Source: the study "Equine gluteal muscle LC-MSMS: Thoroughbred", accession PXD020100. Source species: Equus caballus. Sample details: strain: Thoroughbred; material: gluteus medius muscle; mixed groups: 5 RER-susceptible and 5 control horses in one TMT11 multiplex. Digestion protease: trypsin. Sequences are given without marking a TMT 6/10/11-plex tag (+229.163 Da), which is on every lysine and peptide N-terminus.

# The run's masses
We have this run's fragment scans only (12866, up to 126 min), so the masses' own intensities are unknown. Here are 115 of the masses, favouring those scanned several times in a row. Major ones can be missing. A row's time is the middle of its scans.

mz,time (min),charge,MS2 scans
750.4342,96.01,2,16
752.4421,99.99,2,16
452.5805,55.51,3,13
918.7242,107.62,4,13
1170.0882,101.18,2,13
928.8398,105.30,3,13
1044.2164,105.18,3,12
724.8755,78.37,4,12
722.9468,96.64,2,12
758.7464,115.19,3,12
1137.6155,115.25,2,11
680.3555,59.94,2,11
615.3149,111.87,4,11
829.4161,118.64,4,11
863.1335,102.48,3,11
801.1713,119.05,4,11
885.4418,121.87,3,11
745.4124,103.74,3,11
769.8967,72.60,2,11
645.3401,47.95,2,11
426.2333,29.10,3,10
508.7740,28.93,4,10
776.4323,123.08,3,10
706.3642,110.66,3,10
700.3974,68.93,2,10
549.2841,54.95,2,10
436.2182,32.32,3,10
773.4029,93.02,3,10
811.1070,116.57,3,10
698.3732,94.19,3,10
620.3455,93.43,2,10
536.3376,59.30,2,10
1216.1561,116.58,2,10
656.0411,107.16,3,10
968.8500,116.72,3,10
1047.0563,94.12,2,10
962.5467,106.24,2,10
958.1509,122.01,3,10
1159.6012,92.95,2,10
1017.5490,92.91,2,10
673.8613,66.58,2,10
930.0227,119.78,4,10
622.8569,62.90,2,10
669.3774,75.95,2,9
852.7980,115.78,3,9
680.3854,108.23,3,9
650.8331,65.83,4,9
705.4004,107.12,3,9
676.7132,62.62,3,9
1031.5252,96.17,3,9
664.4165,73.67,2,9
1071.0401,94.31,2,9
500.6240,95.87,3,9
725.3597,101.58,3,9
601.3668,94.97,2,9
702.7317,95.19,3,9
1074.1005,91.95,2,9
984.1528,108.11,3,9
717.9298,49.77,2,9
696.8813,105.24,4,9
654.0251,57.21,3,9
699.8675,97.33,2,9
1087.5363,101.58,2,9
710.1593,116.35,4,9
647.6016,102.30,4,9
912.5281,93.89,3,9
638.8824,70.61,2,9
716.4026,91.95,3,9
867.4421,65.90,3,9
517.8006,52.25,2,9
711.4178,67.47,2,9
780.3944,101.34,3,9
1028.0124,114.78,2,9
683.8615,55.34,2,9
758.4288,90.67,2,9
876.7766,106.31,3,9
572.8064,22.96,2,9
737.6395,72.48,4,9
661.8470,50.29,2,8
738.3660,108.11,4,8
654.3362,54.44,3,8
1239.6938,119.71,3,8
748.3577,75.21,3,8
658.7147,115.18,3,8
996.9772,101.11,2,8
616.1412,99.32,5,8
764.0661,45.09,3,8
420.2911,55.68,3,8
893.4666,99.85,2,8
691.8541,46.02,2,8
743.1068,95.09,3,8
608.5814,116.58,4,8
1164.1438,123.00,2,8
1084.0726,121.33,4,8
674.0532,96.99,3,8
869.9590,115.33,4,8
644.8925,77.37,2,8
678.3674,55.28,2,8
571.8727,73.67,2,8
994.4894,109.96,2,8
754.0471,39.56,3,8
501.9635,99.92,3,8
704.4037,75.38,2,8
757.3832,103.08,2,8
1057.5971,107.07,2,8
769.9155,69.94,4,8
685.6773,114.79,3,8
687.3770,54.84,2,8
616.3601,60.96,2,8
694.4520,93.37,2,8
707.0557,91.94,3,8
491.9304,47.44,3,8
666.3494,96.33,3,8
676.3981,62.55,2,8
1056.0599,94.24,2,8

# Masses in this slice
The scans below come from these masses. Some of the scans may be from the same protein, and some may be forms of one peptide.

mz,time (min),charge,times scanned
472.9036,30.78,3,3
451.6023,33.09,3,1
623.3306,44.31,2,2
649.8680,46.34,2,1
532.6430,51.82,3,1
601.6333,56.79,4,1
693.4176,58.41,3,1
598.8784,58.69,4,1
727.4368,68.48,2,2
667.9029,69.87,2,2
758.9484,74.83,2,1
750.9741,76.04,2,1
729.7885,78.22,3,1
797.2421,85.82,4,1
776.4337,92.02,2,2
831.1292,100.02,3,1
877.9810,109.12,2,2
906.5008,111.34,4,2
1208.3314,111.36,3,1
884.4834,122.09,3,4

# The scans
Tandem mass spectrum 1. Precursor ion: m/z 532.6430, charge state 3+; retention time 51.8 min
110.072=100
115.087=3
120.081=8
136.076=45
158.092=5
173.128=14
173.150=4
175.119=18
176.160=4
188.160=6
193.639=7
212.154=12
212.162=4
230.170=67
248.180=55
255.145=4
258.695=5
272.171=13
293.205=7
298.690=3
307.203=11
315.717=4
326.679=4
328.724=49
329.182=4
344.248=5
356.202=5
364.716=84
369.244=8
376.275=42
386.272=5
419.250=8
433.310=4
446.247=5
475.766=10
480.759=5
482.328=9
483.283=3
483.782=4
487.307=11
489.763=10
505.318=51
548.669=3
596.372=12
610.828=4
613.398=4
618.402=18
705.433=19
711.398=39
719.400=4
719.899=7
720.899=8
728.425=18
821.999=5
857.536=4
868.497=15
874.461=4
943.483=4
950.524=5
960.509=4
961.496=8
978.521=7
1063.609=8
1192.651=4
Assignment: RLNDYSIEK, probability 99%
Source protein: Titin (TTN, A0A5F5PKC5)
Fragment matches: 136.076 is Imm-Y, 193.639 is b1 2+, 230.170 is intact tag, 298.690 is b3-NH3 2+, 307.203 is b3 2+, 356.202 is b4-NH3 2+, 364.716 is b4 2+, 376.275 is y1, 386.272 is b1, 446.247 is b5 2+, 480.759 is b6-H2O 2+, 482.328 is b2-NH3, 487.307 is y2-H2O, 489.763 is b6 2+, 505.318 is y2, 596.372 is b3-NH3, 610.828 is b8 2+, 613.398 is b3, 618.402 is y3, 705.433 is y4, 711.398 is b4-NH3, 728.425 is b4, 868.497 is y5, 874.461 is b5-NH3, 950.524 is a6, 960.509 is b6-H2O, 961.496 is b6-NH3, 978.521 is b6, 1192.651 is y8-H2O

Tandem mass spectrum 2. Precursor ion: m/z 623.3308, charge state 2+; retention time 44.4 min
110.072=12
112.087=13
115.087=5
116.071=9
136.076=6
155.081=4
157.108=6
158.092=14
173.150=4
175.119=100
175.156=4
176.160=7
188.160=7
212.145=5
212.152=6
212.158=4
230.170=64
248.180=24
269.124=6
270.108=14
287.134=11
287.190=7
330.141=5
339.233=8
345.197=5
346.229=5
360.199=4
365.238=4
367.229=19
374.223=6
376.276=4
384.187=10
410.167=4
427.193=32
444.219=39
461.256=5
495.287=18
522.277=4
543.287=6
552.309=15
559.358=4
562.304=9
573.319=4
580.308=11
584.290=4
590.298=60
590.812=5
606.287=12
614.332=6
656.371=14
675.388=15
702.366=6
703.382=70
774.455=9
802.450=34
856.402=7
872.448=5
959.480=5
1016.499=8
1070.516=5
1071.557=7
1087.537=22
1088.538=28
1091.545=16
Assignment: GSSELVPGDR, probability 99%
Source protein: Titin (TTN, A0A5F5PKC5)
Fragment matches: 112.087 is Imm-R-NH3, 155.081 is PG internal, 157.108 is y1-H2O, 158.092 is y1-NH3, 175.119 is y1, 230.170 is intact tag, 270.108 is PGD internal, 287.190 is b1, 330.141 is y3-NH3, 346.229 is a2, 374.223 is b2, 427.193 is y4-NH3, 444.219 is y4, 461.256 is b3, 543.287 is y5, 562.304 is a4, 590.298 is b4, 614.332 is prec-H2O 2+, 656.371 is y6, 675.388 is a5, 703.382 is b5, 774.455 is a6, 802.450 is b6, 872.448 is y8, 959.480 is y9, 1071.557 is b9

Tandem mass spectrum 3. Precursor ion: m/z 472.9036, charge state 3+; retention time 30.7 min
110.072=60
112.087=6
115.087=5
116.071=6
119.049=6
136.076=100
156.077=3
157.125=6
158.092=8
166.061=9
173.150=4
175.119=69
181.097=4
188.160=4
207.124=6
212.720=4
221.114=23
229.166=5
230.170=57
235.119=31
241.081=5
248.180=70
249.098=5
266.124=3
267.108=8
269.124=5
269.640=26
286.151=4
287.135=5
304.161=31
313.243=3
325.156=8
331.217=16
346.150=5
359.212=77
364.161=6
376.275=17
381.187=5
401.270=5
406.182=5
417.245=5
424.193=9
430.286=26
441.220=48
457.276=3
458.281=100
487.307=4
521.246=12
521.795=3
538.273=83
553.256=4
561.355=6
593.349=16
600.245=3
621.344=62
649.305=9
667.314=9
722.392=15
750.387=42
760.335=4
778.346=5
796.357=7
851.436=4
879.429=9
Assignment: EVYEEPHER, probability 99%
Source protein: Titin (TTN, A0A5F5PKC5)
Fragment matches: 110.072 is Imm-H, 112.087 is Imm-R-NH3, 136.076 is Imm-Y, 158.092 is y1-NH3, 175.119 is y1, 207.124 is PH-CO internal, 221.114 is y3 2+, 230.170 is intact tag, 235.119 is PH internal, 249.098 is HE-H2O internal, 266.124 is y6 3+, 267.108 is HE internal, 269.640 is y4 2+, 286.151 is y2-H2O, 287.135 is y2-NH3, 304.161 is y2, 325.156 is y5-H2O 2+, 331.217 is a1, 346.150 is EPH-H2O internal, 359.212 is b1, 364.161 is EPH internal, 424.193 is y3-NH3, 430.286 is a2, 441.220 is y3, 458.281 is b2, 521.246 is y4-NH3, 538.273 is y4, 593.349 is a3, 621.344 is b3, 649.305 is y5-H2O, 667.314 is y5, 722.392 is a4, 750.387 is b4, 778.346 is y6-H2O, 796.357 is y6, 851.436 is a5, 879.429 is b5

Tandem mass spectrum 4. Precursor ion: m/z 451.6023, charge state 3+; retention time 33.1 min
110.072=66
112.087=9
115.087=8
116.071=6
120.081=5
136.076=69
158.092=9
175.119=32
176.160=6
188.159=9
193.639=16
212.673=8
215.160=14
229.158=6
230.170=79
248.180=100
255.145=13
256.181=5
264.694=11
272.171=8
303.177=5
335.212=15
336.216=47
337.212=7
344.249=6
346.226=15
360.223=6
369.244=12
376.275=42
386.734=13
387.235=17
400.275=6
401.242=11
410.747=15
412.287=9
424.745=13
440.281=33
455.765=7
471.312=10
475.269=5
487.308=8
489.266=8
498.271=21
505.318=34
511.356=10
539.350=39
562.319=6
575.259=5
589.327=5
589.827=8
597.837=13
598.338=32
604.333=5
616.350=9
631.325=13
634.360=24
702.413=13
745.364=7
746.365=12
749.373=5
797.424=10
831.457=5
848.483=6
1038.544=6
Assignment: RAVYEEK, probability 99%
Source protein: Titin (TTN, A0A5F5PKC5)
Fragment matches: 112.087 is Imm-R-NH3, 136.076 is Imm-Y, 193.639 is b1 2+, 229.158 is b2 2+, 230.170 is intact tag, 360.223 is b4 2+, 376.275 is y1, 424.745 is b5 2+, 440.281 is b2-NH3, 487.308 is y2-H2O, 489.266 is b6 2+, 505.318 is y2, 539.350 is b3-NH3, 616.350 is y3-H2O, 634.360 is y3, 702.413 is b4-NH3, 797.424 is y4, 831.457 is b5-NH3, 848.483 is b5

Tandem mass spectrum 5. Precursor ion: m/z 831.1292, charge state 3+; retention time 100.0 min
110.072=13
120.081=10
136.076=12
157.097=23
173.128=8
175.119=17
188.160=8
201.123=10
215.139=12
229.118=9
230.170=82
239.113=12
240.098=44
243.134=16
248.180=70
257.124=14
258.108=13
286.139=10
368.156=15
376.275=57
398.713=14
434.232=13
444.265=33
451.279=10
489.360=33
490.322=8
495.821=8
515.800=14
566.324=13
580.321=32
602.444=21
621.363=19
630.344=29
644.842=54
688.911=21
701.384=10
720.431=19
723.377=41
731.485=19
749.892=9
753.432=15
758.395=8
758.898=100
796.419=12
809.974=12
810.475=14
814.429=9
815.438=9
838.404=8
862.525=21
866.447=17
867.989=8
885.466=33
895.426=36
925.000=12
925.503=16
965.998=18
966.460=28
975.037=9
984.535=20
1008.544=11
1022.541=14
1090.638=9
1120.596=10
Assignment: KGAGEEEEIDIMELLK, probability 99%
Source protein: Titin (TTN, A0A5F5PKC5)
Fragment matches: 230.170 is intact tag, 240.098 is AGE-H2O internal, 258.108 is AGE internal, 376.275 is y1, 451.279 is b5 2+, 489.360 is y2, 515.800 is b6 2+, 580.321 is b7 2+, 602.444 is y3, 644.842 is b8 2+, 701.384 is b9 2+, 731.485 is y4, 749.892 is b10-H2O 2+, 758.898 is b10 2+, 815.438 is b11 2+, 862.525 is y5, 1090.638 is y7

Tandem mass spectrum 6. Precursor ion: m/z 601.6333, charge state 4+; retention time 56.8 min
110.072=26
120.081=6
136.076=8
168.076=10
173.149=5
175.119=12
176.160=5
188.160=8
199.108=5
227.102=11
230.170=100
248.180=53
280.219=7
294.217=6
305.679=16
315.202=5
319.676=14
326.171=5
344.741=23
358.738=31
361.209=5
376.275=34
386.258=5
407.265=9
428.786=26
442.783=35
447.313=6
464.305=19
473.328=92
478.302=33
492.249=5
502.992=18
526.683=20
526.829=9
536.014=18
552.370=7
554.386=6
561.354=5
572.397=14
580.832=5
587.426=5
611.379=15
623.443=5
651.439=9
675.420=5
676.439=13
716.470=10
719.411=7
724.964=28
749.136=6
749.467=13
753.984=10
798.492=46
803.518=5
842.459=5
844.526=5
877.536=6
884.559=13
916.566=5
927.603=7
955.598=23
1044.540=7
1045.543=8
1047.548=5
Assignment: KEPAAPPKVPEVPK, probability 99%
Source protein: Titin (TTN, A0A5F5PKC5)
Fragment matches: 199.108 is EP-CO internal, 227.102 is EP internal, 230.170 is intact tag, 294.217 is b1 2+, 326.171 is VPE internal, 358.738 is b2 2+, 376.275 is y1, 407.265 is b3 2+, 442.783 is b4 2+, 473.328 is y2, 478.302 is b5 2+, 502.992 is b8 3+, 526.829 is b6 2+, 536.014 is b9 3+, 552.370 is PPK internal, 554.386 is y3-H2O, 572.397 is y3, 587.426 is b1, 611.379 is b11 3+, 651.439 is PPKV internal, 676.439 is y8 2+, 716.470 is b2, 724.964 is y9 2+, 753.984 is b8 2+, 798.492 is y5, 803.518 is b9 2+, 844.526 is y12 2+, 877.536 is PPKVPE internal, 884.559 is b4, 916.566 is b11 2+, 927.603 is a5, 955.598 is b5

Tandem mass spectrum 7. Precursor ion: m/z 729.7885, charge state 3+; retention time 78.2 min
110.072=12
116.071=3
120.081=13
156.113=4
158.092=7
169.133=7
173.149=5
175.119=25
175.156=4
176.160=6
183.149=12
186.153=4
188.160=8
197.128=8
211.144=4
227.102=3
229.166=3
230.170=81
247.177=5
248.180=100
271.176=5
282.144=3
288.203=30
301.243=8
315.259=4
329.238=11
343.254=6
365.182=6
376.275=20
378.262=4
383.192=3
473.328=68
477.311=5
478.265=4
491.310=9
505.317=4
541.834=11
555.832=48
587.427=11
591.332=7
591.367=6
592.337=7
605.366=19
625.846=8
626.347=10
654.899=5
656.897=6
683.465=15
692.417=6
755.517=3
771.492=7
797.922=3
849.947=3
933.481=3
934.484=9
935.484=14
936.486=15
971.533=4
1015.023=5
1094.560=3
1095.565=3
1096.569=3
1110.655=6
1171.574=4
Assignment: KPAPEEVVPVPIPK, probability 99%
Source protein: Titin (TTN, A0A5F5PKC5)
Fragment matches: 230.170 is intact tag, 376.275 is y1, 378.262 is b3 2+, 473.328 is y2, 491.310 is b5 2+, 555.832 is b6 2+, 587.427 is b1, 605.366 is b7 2+, 654.899 is b8 2+, 683.465 is y4, 755.517 is b3, 1110.655 is b6

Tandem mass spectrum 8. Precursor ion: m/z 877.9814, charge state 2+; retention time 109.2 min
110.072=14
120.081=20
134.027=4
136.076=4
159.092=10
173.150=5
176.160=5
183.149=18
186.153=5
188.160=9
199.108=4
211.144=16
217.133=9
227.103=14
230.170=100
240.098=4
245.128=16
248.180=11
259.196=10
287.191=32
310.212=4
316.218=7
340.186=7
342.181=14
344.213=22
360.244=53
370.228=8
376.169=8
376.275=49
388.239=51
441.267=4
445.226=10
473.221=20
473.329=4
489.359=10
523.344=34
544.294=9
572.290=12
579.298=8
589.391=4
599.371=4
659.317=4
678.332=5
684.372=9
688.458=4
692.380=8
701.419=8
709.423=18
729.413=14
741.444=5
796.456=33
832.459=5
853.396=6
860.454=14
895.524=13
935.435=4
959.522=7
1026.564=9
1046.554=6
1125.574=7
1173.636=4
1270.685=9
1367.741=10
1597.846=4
Assignment: GTPPFMVSWFK, probability 99%
Source protein: Titin (TTN, A0A5F5PKC5)
Fragment matches: 120.081 is Imm-F, 159.092 is Imm-W, 199.108 is TP internal, 217.133 is PF-CO internal, 230.170 is intact tag, 245.128 is PF internal, 259.196 is a1, 287.191 is b1, 342.181 is PPF internal, 360.244 is a2, 370.228 is b2-H2O, 376.169 is PFM internal, 376.275 is y1, 388.239 is b2, 473.221 is PPFM internal, 523.344 is y2, 572.290 is PPFMV internal, 659.317 is PPFMVS internal, 684.372 is y9 2+, 701.419 is a5, 709.423 is y3, 729.413 is b5, 796.456 is y4, 832.459 is a6, 860.454 is b6, 895.524 is y5, 959.522 is b7, 1026.564 is y6, 1046.554 is b8, 1173.636 is y7, 1270.685 is y8, 1367.741 is y9

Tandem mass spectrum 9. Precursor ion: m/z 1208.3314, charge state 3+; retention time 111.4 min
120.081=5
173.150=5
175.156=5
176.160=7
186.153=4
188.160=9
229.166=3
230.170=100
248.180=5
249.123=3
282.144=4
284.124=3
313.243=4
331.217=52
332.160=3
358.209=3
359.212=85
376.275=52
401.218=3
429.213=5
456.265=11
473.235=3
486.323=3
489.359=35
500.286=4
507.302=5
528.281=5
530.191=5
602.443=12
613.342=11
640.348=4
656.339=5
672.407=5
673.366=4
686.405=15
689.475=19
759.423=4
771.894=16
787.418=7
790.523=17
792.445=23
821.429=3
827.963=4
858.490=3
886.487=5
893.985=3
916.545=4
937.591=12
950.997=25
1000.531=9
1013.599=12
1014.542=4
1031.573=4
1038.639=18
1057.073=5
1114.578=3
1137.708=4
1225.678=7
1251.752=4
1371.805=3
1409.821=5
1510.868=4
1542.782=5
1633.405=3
Assignment: EPPSFVQKPDAMDVLTGTNVTFTSIIK, probability 99%
Source protein: Titin (TTN, A0A5F5PKC5)
Fragment matches: 120.081 is Imm-F, 230.170 is intact tag, 249.123 is TF internal, 282.144 is PPS internal, 284.124 is PDA internal, 331.217 is a1, 332.160 is PSF internal, 359.212 is b1, 376.275 is y1, 429.213 is PPSF internal, 456.265 is b2, 486.323 is QK internal, 489.359 is y2, 528.281 is PPSFV internal, 530.191 is PDAMD internal, 602.443 is y3, 640.348 is b4, 656.339 is PPSFVQ internal, 686.405 is b8 2+, 689.475 is y4, 759.423 is a5, 787.418 is b5, 790.523 is y5, 792.445 is b10 2+, 827.963 is b11 2+, 858.490 is a6, 886.487 is b6, 916.545 is PSFVQK internal, 937.591 is y6, 950.997 is b13 2+, 1000.531 is b14 2+, 1014.542 is b7, 1038.639 is y7, 1057.073 is b15 2+, 1137.708 is y8, 1251.752 is y9, 1371.805 is b8, 1409.821 is y11, 1510.868 is y12

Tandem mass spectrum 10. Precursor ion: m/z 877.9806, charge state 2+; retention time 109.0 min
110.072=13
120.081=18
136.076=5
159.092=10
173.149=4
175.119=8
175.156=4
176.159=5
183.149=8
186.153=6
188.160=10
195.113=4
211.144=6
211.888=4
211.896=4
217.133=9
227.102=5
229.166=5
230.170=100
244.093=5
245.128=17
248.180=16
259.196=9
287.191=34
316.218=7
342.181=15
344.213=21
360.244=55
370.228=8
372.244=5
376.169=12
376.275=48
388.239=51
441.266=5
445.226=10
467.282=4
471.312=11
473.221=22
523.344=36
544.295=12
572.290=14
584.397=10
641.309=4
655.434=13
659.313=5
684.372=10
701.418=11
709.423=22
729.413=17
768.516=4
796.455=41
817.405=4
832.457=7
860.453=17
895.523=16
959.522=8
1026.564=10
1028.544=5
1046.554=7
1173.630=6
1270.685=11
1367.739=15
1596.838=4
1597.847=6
Same precursor as scan 8 and at about the same time. The peaks in common include scan 8's y3, y4, y5, y6, y7, y8, y9 and y9 2+.
Assignment: GTPPFMVSWFK, probability 99%
Source protein: Titin (TTN, A0A5F5PKC5)
Fragment matches: 120.081 is Imm-F, 159.092 is Imm-W, 195.113 is PP internal, 217.133 is PF-CO internal, 230.170 is intact tag, 245.128 is PF internal, 259.196 is a1, 287.191 is b1, 342.181 is PPF internal, 360.244 is a2, 370.228 is b2-H2O, 376.169 is PFM internal, 376.275 is y1, 388.239 is b2, 467.282 is b3-H2O, 473.221 is PPFM internal, 523.344 is y2, 572.290 is PPFMV internal, 684.372 is y9 2+, 701.418 is a5, 709.423 is y3, 729.413 is b5, 796.455 is y4, 832.457 is a6, 860.453 is b6, 895.523 is y5, 959.522 is b7, 1026.564 is y6, 1028.544 is b8-H2O, 1046.554 is b8, 1173.630 is y7, 1270.685 is y8, 1367.739 is y9

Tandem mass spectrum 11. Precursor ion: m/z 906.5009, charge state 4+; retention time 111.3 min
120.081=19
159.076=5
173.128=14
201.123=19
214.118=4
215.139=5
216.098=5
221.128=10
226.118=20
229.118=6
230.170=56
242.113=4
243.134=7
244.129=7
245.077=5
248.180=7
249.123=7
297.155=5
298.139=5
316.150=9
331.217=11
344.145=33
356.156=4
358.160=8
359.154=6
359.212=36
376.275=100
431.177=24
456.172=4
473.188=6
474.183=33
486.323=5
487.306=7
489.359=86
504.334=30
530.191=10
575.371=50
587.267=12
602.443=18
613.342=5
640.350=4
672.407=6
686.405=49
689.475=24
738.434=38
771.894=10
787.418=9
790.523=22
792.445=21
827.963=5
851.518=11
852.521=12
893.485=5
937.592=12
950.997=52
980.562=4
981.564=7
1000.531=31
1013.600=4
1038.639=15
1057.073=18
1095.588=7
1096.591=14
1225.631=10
Same neutral mass as scan 9, in a different charge state and at about the same time. The peaks in common include that scan's b15 2+, y1, y2, y3, y4, y5, y6 and y7.
Assignment: EPPSFVQKPDAMDVLTGTNVTFTSIIK, probability 99%
Source protein: Titin (TTN, A0A5F5PKC5)
Fragment matches: 120.081 is Imm-F, 159.076 is TG internal, 173.128 is VT-CO internal, 201.123 is VT internal, 214.118 is NV internal, 215.139 is LT internal, 216.098 is TN internal, 221.128 is TF-CO internal, 230.170 is intact tag, 249.123 is TF internal, 331.217 is a1, 359.212 is b1, 376.275 is y1, 486.323 is QK internal, 489.359 is y2, 530.191 is PDAMD internal, 602.443 is y3, 640.350 is b4, 686.405 is b8 2+, 689.475 is y4, 787.418 is b5, 790.523 is y5, 792.445 is b10 2+, 827.963 is b11 2+, 893.485 is b12 2+, 937.592 is y6, 950.997 is b13 2+, 1000.531 is b14 2+, 1038.639 is y7, 1057.073 is b15 2+

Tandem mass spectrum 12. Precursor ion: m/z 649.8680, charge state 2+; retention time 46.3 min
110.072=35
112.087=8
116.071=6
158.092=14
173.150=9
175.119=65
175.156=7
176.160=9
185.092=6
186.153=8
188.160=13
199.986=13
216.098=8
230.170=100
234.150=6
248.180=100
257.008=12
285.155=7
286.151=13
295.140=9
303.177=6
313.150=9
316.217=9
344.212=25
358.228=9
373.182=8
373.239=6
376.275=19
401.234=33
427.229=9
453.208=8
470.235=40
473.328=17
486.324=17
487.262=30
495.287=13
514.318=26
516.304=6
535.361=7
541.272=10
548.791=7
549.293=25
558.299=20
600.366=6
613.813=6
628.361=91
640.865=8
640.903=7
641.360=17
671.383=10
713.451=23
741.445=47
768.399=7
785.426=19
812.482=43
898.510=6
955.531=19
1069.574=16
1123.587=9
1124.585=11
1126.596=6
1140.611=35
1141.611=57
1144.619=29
Assignment: NGINIAPSQR, probability 99%
Source protein: Titin (TTN, A0A5F5PKC5)
Fragment matches: 112.087 is Imm-R-NH3, 158.092 is y1-NH3, 175.119 is y1, 185.092 is PS internal, 216.098 is SQ internal, 230.170 is intact tag, 285.155 is GIN internal, 286.151 is y2-NH3, 295.140 is PSQ-H2O internal, 303.177 is y2, 313.150 is PSQ internal, 316.217 is a1, 344.212 is b1, 373.182 is y3-NH3, 373.239 is a2, 401.234 is b2, 470.235 is y4-NH3, 486.324 is a3, 487.262 is y4, 514.318 is b3, 541.272 is y5-NH3, 558.299 is y5, 600.366 is a4, 628.361 is b4, 640.865 is prec-H2O 2+, 641.360 is prec-NH3 2+, 671.383 is y6, 713.451 is a5, 741.445 is b5, 768.399 is y7-NH3, 785.426 is y7, 812.482 is b6, 898.510 is y8, 955.531 is y9

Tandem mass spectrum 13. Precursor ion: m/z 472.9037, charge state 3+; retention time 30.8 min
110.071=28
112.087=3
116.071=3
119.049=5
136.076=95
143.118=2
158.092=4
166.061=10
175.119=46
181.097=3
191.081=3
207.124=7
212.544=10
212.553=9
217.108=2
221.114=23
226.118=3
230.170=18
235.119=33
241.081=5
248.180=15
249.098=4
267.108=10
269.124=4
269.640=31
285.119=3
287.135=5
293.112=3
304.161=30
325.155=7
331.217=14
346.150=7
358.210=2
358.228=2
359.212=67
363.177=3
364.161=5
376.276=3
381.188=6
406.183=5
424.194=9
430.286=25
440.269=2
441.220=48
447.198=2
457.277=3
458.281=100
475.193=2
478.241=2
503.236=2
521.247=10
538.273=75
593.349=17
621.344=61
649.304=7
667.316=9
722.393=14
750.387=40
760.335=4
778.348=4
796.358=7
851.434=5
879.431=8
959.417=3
Same precursor as scan 3 and at about the same time. The peaks in common include that scan's y1, y2, y3, y3 2+, y4, y4 2+, y5 and y6.
Assignment: EVYEEPHER, probability 99%
Source protein: Titin (TTN, A0A5F5PKC5)
Fragment matches: 110.071 is Imm-H, 112.087 is Imm-R-NH3, 136.076 is Imm-Y, 158.092 is y1-NH3, 175.119 is y1, 207.124 is PH-CO internal, 221.114 is y3 2+, 230.170 is intact tag, 235.119 is PH internal, 249.098 is HE-H2O internal, 267.108 is HE internal, 269.640 is y4 2+, 287.135 is y2-NH3, 293.112 is YE internal, 304.161 is y2, 325.155 is y5-H2O 2+, 331.217 is a1, 346.150 is EPH-H2O internal, 359.212 is b1, 364.161 is EPH internal, 424.194 is y3-NH3, 430.286 is a2, 440.269 is b2-H2O, 441.220 is y3, 458.281 is b2, 521.247 is y4-NH3, 538.273 is y4, 593.349 is a3, 621.344 is b3, 649.304 is y5-H2O, 667.316 is y5, 722.393 is a4, 750.387 is b4, 778.348 is y6-H2O, 796.358 is y6, 851.434 is a5, 879.431 is b5, 959.417 is y7

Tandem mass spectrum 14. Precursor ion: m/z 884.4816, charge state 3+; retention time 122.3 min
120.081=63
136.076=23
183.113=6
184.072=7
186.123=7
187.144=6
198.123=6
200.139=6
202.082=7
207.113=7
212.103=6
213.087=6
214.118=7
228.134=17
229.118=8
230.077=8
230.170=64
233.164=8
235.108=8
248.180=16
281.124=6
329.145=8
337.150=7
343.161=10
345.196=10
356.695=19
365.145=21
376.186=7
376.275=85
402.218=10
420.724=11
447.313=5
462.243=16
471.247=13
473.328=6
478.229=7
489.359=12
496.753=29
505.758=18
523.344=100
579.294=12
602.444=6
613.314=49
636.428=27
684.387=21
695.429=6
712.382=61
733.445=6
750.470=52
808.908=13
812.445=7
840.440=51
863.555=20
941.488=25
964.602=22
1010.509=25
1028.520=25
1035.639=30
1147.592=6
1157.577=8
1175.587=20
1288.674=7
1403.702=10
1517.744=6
Assignment: DGPNVQTSFLDNVATLNIFK, probability 99%
Source protein: Titin (TTN, A0A5F5PKC5)
Fragment matches: 120.081 is Imm-F, 186.123 is NV-CO internal, 200.139 is VQ-CO internal, 202.082 is DN-CO internal, 207.113 is SF-CO internal, 212.103 is PN internal, 214.118 is NV internal, 228.134 is VQ internal, 229.118 is LD internal, 230.077 is DN internal, 230.170 is intact tag, 235.108 is SF internal, 329.145 is DNV internal, 343.161 is LDN internal, 345.196 is b1, 376.186 is FLD internal, 376.275 is y1, 402.218 is b2, 523.344 is y2, 613.314 is b4, 636.428 is y3, 684.387 is a5, 712.382 is b5, 733.445 is y4-NH3, 750.470 is y4, 812.445 is a6, 840.440 is b6, 863.555 is y5, 941.488 is b7, 964.602 is y6, 1010.509 is b8-H2O, 1028.520 is b8, 1035.639 is y7, 1147.592 is a9, 1157.577 is b9-H2O, 1175.587 is b9, 1288.674 is b10, 1403.702 is b11, 1517.744 is b12

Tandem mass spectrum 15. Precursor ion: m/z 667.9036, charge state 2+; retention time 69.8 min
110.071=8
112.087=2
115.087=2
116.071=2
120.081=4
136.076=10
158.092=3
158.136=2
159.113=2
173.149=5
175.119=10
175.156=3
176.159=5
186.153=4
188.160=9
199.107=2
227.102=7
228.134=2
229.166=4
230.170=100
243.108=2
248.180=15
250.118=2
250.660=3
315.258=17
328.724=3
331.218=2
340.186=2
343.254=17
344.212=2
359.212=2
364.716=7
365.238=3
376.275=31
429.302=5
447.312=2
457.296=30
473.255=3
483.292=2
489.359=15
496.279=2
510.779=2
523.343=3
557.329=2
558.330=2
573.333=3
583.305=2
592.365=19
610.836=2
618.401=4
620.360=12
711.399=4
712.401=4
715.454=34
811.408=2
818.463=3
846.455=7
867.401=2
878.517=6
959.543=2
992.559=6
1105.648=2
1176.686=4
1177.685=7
Assignment: INYPEIK, probability 99%
Source protein: Titin (TTN, A0A5F5PKC5)
Fragment matches: 136.076 is Imm-Y, 199.107 is PE-CO internal, 227.102 is PE internal, 230.170 is intact tag, 315.258 is a1, 340.186 is PEI internal, 343.254 is b1, 376.275 is y1, 429.302 is a2, 457.296 is b2, 489.359 is y2, 592.365 is a3, 618.401 is y3, 620.360 is b3, 715.454 is y4, 818.463 is a5, 846.455 is b5, 878.517 is y5, 959.543 is b6, 992.559 is y6

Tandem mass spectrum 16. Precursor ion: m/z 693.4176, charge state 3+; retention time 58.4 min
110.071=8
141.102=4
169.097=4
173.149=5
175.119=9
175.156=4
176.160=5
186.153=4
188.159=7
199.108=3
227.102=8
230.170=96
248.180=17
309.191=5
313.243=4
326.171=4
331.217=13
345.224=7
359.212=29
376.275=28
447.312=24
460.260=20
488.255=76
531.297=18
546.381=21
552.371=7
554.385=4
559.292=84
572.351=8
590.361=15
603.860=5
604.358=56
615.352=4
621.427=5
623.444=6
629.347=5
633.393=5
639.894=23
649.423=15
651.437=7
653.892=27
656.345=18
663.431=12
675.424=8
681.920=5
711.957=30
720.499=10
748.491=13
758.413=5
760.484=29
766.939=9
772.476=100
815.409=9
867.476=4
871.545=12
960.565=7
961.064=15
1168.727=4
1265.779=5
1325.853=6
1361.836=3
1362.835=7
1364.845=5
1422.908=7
Assignment: EEAPPPKVPEVAK, probability 99%
Source protein: Titin (TTN, A0A5F5PKC5)
Fragment matches: 141.102 is AP-CO internal, 169.097 is AP internal, 199.108 is PE-CO internal, 227.102 is PE internal, 230.170 is intact tag, 326.171 is VPE internal, 331.217 is a1, 359.212 is b1, 376.275 is y1, 447.312 is y2, 460.260 is a2, 488.255 is b2, 531.297 is a3, 546.381 is y3, 552.371 is PPK internal, 554.385 is PKV internal, 559.292 is b3, 604.358 is b7 2+, 649.423 is PPPK internal, 651.437 is PPKV internal, 653.892 is b8 2+, 656.345 is b4, 663.431 is y8 2+, 675.424 is y4, 711.957 is y9 2+, 748.491 is PPPKV internal, 760.484 is y10 2+, 766.939 is b10 2+, 772.476 is y5, 871.545 is y6, 1325.853 is y8, 1422.908 is y9

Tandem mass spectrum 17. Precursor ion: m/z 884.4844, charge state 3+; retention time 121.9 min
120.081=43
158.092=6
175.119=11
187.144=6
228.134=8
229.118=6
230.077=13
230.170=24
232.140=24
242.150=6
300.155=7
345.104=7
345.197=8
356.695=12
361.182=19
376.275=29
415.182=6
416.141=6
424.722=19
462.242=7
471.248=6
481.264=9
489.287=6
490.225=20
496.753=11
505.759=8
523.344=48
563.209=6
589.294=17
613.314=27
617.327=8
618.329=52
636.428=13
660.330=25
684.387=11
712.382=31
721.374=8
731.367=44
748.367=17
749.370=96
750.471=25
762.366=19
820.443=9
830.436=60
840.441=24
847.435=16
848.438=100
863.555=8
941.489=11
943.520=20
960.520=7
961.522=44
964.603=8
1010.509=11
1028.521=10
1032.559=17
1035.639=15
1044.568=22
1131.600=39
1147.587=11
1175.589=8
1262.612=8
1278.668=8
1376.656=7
Same precursor as scan 14 and at about the same time. Shared peaks include that scan's b9, y1, y2, y3, y4, y5, y6 and y7.
Assignment: DGPNVQTSFLDNVATLNIFK, probability 99%
Source protein: Titin (TTN, A0A5F5PKC5)
Fragment matches: 120.081 is Imm-F, 230.170 is intact tag, 345.197 is b1, 376.275 is y1, 481.264 is b3-H2O, 523.344 is y2, 613.314 is b4, 636.428 is y3, 684.387 is a5, 712.382 is b5, 750.471 is y4, 840.441 is b6, 863.555 is y5, 941.489 is b7, 964.603 is y6, 1010.509 is b8-H2O, 1028.521 is b8, 1035.639 is y7, 1175.589 is b9
Apparently also in the isolation window: TASEMVLADDNFSTIVAAVEEGR, charge 3, m/z 885.44; its peaks: 175.119 is y1, 232.140 is y2, 361.182 is y3, 489.287 is b3, 490.225 is y4, 589.294 is y5, 618.329 is b4, 660.330 is y6, 731.367 is y7, 749.370 is b5, 830.436 is y8, 848.438 is b6, 943.520 is y9, 961.522 is b7, 1032.559 is b8, 1044.568 is y10, 1131.600 is y11, 1147.587 is b9, 1262.612 is b10, 1278.668 is y12, 1376.656 is b11

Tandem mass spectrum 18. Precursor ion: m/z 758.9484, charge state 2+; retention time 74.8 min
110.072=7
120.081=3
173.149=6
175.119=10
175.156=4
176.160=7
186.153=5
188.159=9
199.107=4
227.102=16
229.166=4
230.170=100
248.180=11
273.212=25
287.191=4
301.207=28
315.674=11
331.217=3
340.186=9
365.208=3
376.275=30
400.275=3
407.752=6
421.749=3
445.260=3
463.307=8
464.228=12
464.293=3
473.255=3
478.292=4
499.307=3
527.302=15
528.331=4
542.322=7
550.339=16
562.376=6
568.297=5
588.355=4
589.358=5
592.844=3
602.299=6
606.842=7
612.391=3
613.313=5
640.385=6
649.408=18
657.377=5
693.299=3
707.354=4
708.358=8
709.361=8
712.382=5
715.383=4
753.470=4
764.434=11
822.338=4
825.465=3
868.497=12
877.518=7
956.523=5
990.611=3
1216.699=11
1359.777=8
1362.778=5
Assignment: APEIIDVSSK, probability 99%
Source protein: Titin (TTN, A0A5F5PKC5)
Fragment matches: 230.170 is intact tag, 273.212 is a1, 301.207 is b1, 340.186 is PEI internal, 376.275 is y1, 463.307 is y2, 499.307 is a3, 527.302 is b3, 550.339 is y3, 568.297 is PEIID internal, 612.391 is a4, 640.385 is b4, 649.408 is y4, 753.470 is b5, 764.434 is y5, 868.497 is b6, 877.518 is y6, 990.611 is y7, 1216.699 is y9
Apparently also in the isolation window: GIQEIADSVK, charge 2, m/z 759.44; its peaks: 400.275 is b2, 528.331 is b3, 562.376 is y3, 657.377 is b4, 956.523 is b7

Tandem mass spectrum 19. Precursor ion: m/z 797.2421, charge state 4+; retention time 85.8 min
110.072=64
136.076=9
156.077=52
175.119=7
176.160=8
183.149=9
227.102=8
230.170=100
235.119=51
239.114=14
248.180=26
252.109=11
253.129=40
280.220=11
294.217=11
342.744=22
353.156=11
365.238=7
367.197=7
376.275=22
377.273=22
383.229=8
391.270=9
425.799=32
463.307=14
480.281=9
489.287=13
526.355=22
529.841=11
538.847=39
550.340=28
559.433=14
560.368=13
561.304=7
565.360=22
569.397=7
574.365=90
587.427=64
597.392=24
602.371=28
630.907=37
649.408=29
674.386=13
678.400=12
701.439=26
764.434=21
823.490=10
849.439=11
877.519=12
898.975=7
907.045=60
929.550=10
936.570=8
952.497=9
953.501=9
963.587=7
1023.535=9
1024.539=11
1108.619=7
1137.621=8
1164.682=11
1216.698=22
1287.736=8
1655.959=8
Against scan 18, this peptide measures about 1669.06 Da heavier. Recurring here: scan 18's y1, y2, y3, y4, y5, y6 and y9.
Assignment: KPPPPTALIPAKAPEIIDVSSK, probability 99%
Source protein: Titin (TTN, A0A5F5PKC5)
Fragment matches: 227.102 is PE internal, 230.170 is intact tag, 294.217 is b1 2+, 342.744 is b2 2+, 367.197 is PPTA internal, 376.275 is y1, 383.229 is PTAL internal, 391.270 is b3 2+, 463.307 is y2, 480.281 is PPTAL internal, 526.355 is PAK internal, 529.841 is b6-H2O 2+, 538.847 is b6 2+, 550.340 is y3, 559.433 is a1, 561.304 is PPPPTA internal, 565.360 is b7-H2O 2+, 574.365 is b7 2+, 587.427 is b1, 597.392 is PAKA internal, 630.907 is b8 2+, 649.408 is y4, 764.434 is y5, 823.490 is PAKAPE internal, 877.519 is y6, 907.045 is y13 2+, 963.587 is y14 2+, 1216.698 is y9, 1287.736 is y10

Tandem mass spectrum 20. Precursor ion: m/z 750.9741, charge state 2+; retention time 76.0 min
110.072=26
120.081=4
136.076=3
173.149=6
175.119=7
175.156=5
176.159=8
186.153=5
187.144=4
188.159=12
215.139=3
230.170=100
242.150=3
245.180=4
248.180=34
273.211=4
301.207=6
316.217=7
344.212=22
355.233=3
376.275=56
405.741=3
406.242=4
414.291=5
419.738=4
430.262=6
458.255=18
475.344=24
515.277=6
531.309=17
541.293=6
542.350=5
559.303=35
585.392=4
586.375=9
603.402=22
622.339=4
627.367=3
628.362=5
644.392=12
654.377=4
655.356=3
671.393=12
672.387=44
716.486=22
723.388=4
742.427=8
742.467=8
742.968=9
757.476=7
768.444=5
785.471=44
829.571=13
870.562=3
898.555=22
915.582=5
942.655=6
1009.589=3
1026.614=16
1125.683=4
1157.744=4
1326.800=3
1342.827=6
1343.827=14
Assignment: NNTLLLQVK, probability 99%
Source protein: Titin (TTN, A0A5F5PKC5)
Fragment matches: 187.144 is TL-CO internal, 215.139 is TL internal, 230.170 is intact tag, 242.150 is LQ internal, 316.217 is a1, 344.212 is b1, 355.233 is LLQ internal, 376.275 is y1, 430.262 is a2, 458.255 is b2, 475.344 is y2, 531.309 is a3, 541.293 is b3-H2O, 559.303 is b3, 585.392 is y3-H2O, 586.375 is y3-NH3, 603.402 is y3, 644.392 is a4, 654.377 is b4-H2O, 655.356 is b4-NH3, 672.387 is b4, 716.486 is y4, 742.467 is prec-NH3 2+, 742.968 is prec-NH3 2+ isotope, 757.476 is a5, 768.444 is b5-NH3, 785.471 is b5, 829.571 is y5, 870.562 is a6, 898.555 is b6, 942.655 is y6, 1009.589 is b7-NH3, 1026.614 is b7, 1125.683 is b8, 1157.744 is y8

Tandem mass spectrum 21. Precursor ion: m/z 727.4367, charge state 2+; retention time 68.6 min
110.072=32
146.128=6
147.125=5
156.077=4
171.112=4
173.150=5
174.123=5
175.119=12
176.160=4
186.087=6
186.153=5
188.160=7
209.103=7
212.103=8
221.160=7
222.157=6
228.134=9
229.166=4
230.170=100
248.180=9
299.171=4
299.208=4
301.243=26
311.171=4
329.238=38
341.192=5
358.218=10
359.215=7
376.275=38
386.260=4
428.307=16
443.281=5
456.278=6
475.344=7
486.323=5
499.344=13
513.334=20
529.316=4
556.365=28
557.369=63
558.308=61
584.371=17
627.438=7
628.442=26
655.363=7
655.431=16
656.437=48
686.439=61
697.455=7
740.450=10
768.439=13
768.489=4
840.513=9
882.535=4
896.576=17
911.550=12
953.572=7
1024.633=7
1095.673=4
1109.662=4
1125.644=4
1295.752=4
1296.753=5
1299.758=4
Assignment: VGGDPIPNVK, probability 99%
Source protein: Titin (TTN, A0A5F5PKC5)
Fragment matches: 230.170 is intact tag, 301.243 is a1, 311.171 is PNV internal, 329.238 is b1, 376.275 is y1, 386.260 is b2, 443.281 is b3, 475.344 is y2, 558.308 is b4, 655.363 is b5, 686.439 is y4, 740.450 is a6, 768.439 is b6, 896.576 is y6, 1125.644 is y9

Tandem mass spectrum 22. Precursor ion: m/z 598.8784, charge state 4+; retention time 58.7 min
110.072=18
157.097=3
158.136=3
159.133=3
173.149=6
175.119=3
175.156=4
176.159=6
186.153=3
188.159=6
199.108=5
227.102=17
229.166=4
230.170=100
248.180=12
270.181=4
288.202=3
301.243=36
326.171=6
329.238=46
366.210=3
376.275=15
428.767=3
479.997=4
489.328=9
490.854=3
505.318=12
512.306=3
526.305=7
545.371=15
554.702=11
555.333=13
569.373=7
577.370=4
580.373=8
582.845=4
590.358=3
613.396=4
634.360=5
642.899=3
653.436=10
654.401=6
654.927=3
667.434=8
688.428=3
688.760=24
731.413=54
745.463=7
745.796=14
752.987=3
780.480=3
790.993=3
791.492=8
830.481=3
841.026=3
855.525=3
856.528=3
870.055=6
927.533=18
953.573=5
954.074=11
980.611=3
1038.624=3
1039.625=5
Assignment: VPEVPKKPVPEEK, probability 99%
Source protein: Titin (TTN, A0A5F5PKC5)
Fragment matches: 199.108 is PE-CO internal, 227.102 is PE internal, 230.170 is intact tag, 301.243 is a1, 326.171 is PEV internal, 329.238 is b1, 366.210 is y4 2+, 376.275 is y1, 489.328 is b7 3+, 505.318 is y2, 554.702 is b9 3+, 555.333 is b3, 580.373 is y9 3+, 613.396 is y10 3+, 634.360 is y3, 642.899 is y7 2+, 654.401 is b4, 688.760 is y12 3+, 731.413 is y4, 780.480 is PEVPK internal, 830.481 is y5, 870.055 is y9 2+, 927.533 is y6

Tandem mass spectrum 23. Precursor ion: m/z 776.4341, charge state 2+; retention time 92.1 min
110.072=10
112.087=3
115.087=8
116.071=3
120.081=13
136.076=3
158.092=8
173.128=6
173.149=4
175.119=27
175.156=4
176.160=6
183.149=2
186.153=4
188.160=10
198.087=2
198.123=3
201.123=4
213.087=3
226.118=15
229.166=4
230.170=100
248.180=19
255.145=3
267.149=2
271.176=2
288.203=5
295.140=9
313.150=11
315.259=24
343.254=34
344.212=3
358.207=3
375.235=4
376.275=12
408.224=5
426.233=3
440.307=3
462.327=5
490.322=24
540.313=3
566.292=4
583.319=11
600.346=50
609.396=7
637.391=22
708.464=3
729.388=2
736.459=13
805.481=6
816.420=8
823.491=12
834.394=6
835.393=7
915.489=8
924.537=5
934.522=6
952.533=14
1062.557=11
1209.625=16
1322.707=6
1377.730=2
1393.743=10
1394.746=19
Assignment: LFFVSEPQSIR, probability 99%
Source protein: Titin (TTN, A0A5F5PKC5)
Fragment matches: 112.087 is Imm-R-NH3, 120.081 is Imm-F, 158.092 is y1-NH3, 173.128 is SI-CO internal, 175.119 is y1, 198.123 is PQ-CO internal, 201.123 is SI internal, 226.118 is PQ internal, 230.170 is intact tag, 271.176 is y2-NH3, 288.203 is y2, 295.140 is PQS-H2O internal, 313.150 is PQS internal, 315.259 is a1, 343.254 is b1, 358.207 is y3-NH3, 375.235 is y3, 426.233 is PQSI internal, 462.327 is a2, 490.322 is b2, 583.319 is y5-NH3, 600.346 is y5, 609.396 is a3, 637.391 is b3, 708.464 is a4, 729.388 is y6, 736.459 is b4, 805.481 is b5-H2O, 816.420 is y7, 823.491 is b5, 915.489 is y8, 924.537 is a6, 934.522 is b6-H2O, 952.533 is b6, 1062.557 is y9, 1209.625 is y10

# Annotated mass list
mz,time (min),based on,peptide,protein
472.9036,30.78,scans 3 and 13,EVYEEPHER,TTN
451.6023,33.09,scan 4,RAVYEEK,TTN
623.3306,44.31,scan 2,GSSELVPGDR,TTN
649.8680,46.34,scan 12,NGINIAPSQR,TTN
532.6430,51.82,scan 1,RLNDYSIEK,TTN
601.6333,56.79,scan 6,KEPAAPPKVPEVPK,TTN
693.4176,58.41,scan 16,EEAPPPKVPEVAK,TTN
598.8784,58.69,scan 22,VPEVPKKPVPEEK,TTN
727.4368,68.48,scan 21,VGGDPIPNVK,TTN
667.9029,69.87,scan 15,INYPEIK,TTN
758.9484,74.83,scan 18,APEIIDVSSK,TTN
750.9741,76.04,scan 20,NNTLLLQVK,TTN
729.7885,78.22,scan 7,KPAPEEVVPVPIPK,TTN
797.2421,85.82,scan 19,KPPPPTALIPAKAPEIIDVSSK,TTN
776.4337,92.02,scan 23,LFFVSEPQSIR,TTN
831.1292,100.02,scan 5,KGAGEEEEIDIMELLK,TTN
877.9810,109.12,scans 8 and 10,GTPPFMVSWFK,TTN
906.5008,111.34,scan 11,EPPSFVQKPDAMDVLTGTNVTFTSIIK,TTN
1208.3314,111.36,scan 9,EPPSFVQKPDAMDVLTGTNVTFTSIIK,TTN
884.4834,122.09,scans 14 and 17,DGPNVQTSFLDNVATLNIFK,TTN

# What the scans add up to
- Scans 1, 2, 3, 4, 5, 6, 7, 8, 9, 10, 11, 12, 13, 14, 15, 16, 17, 18, 19, 20, 21, 22 and 23: 19 peptides of Titin (TTN, A0A5F5PKC5). These scans cover residues 7632-7679, 7732-7740, 7763-7772, 7958-7977, 8161-8169, 8313-8323, 8336-8345, 8428-8443, 8540-8546, 8855-8889, 8916-8922, 9011-9019, 9149-9162, 9171-9183 and 9191-9204 of its 34359 residues.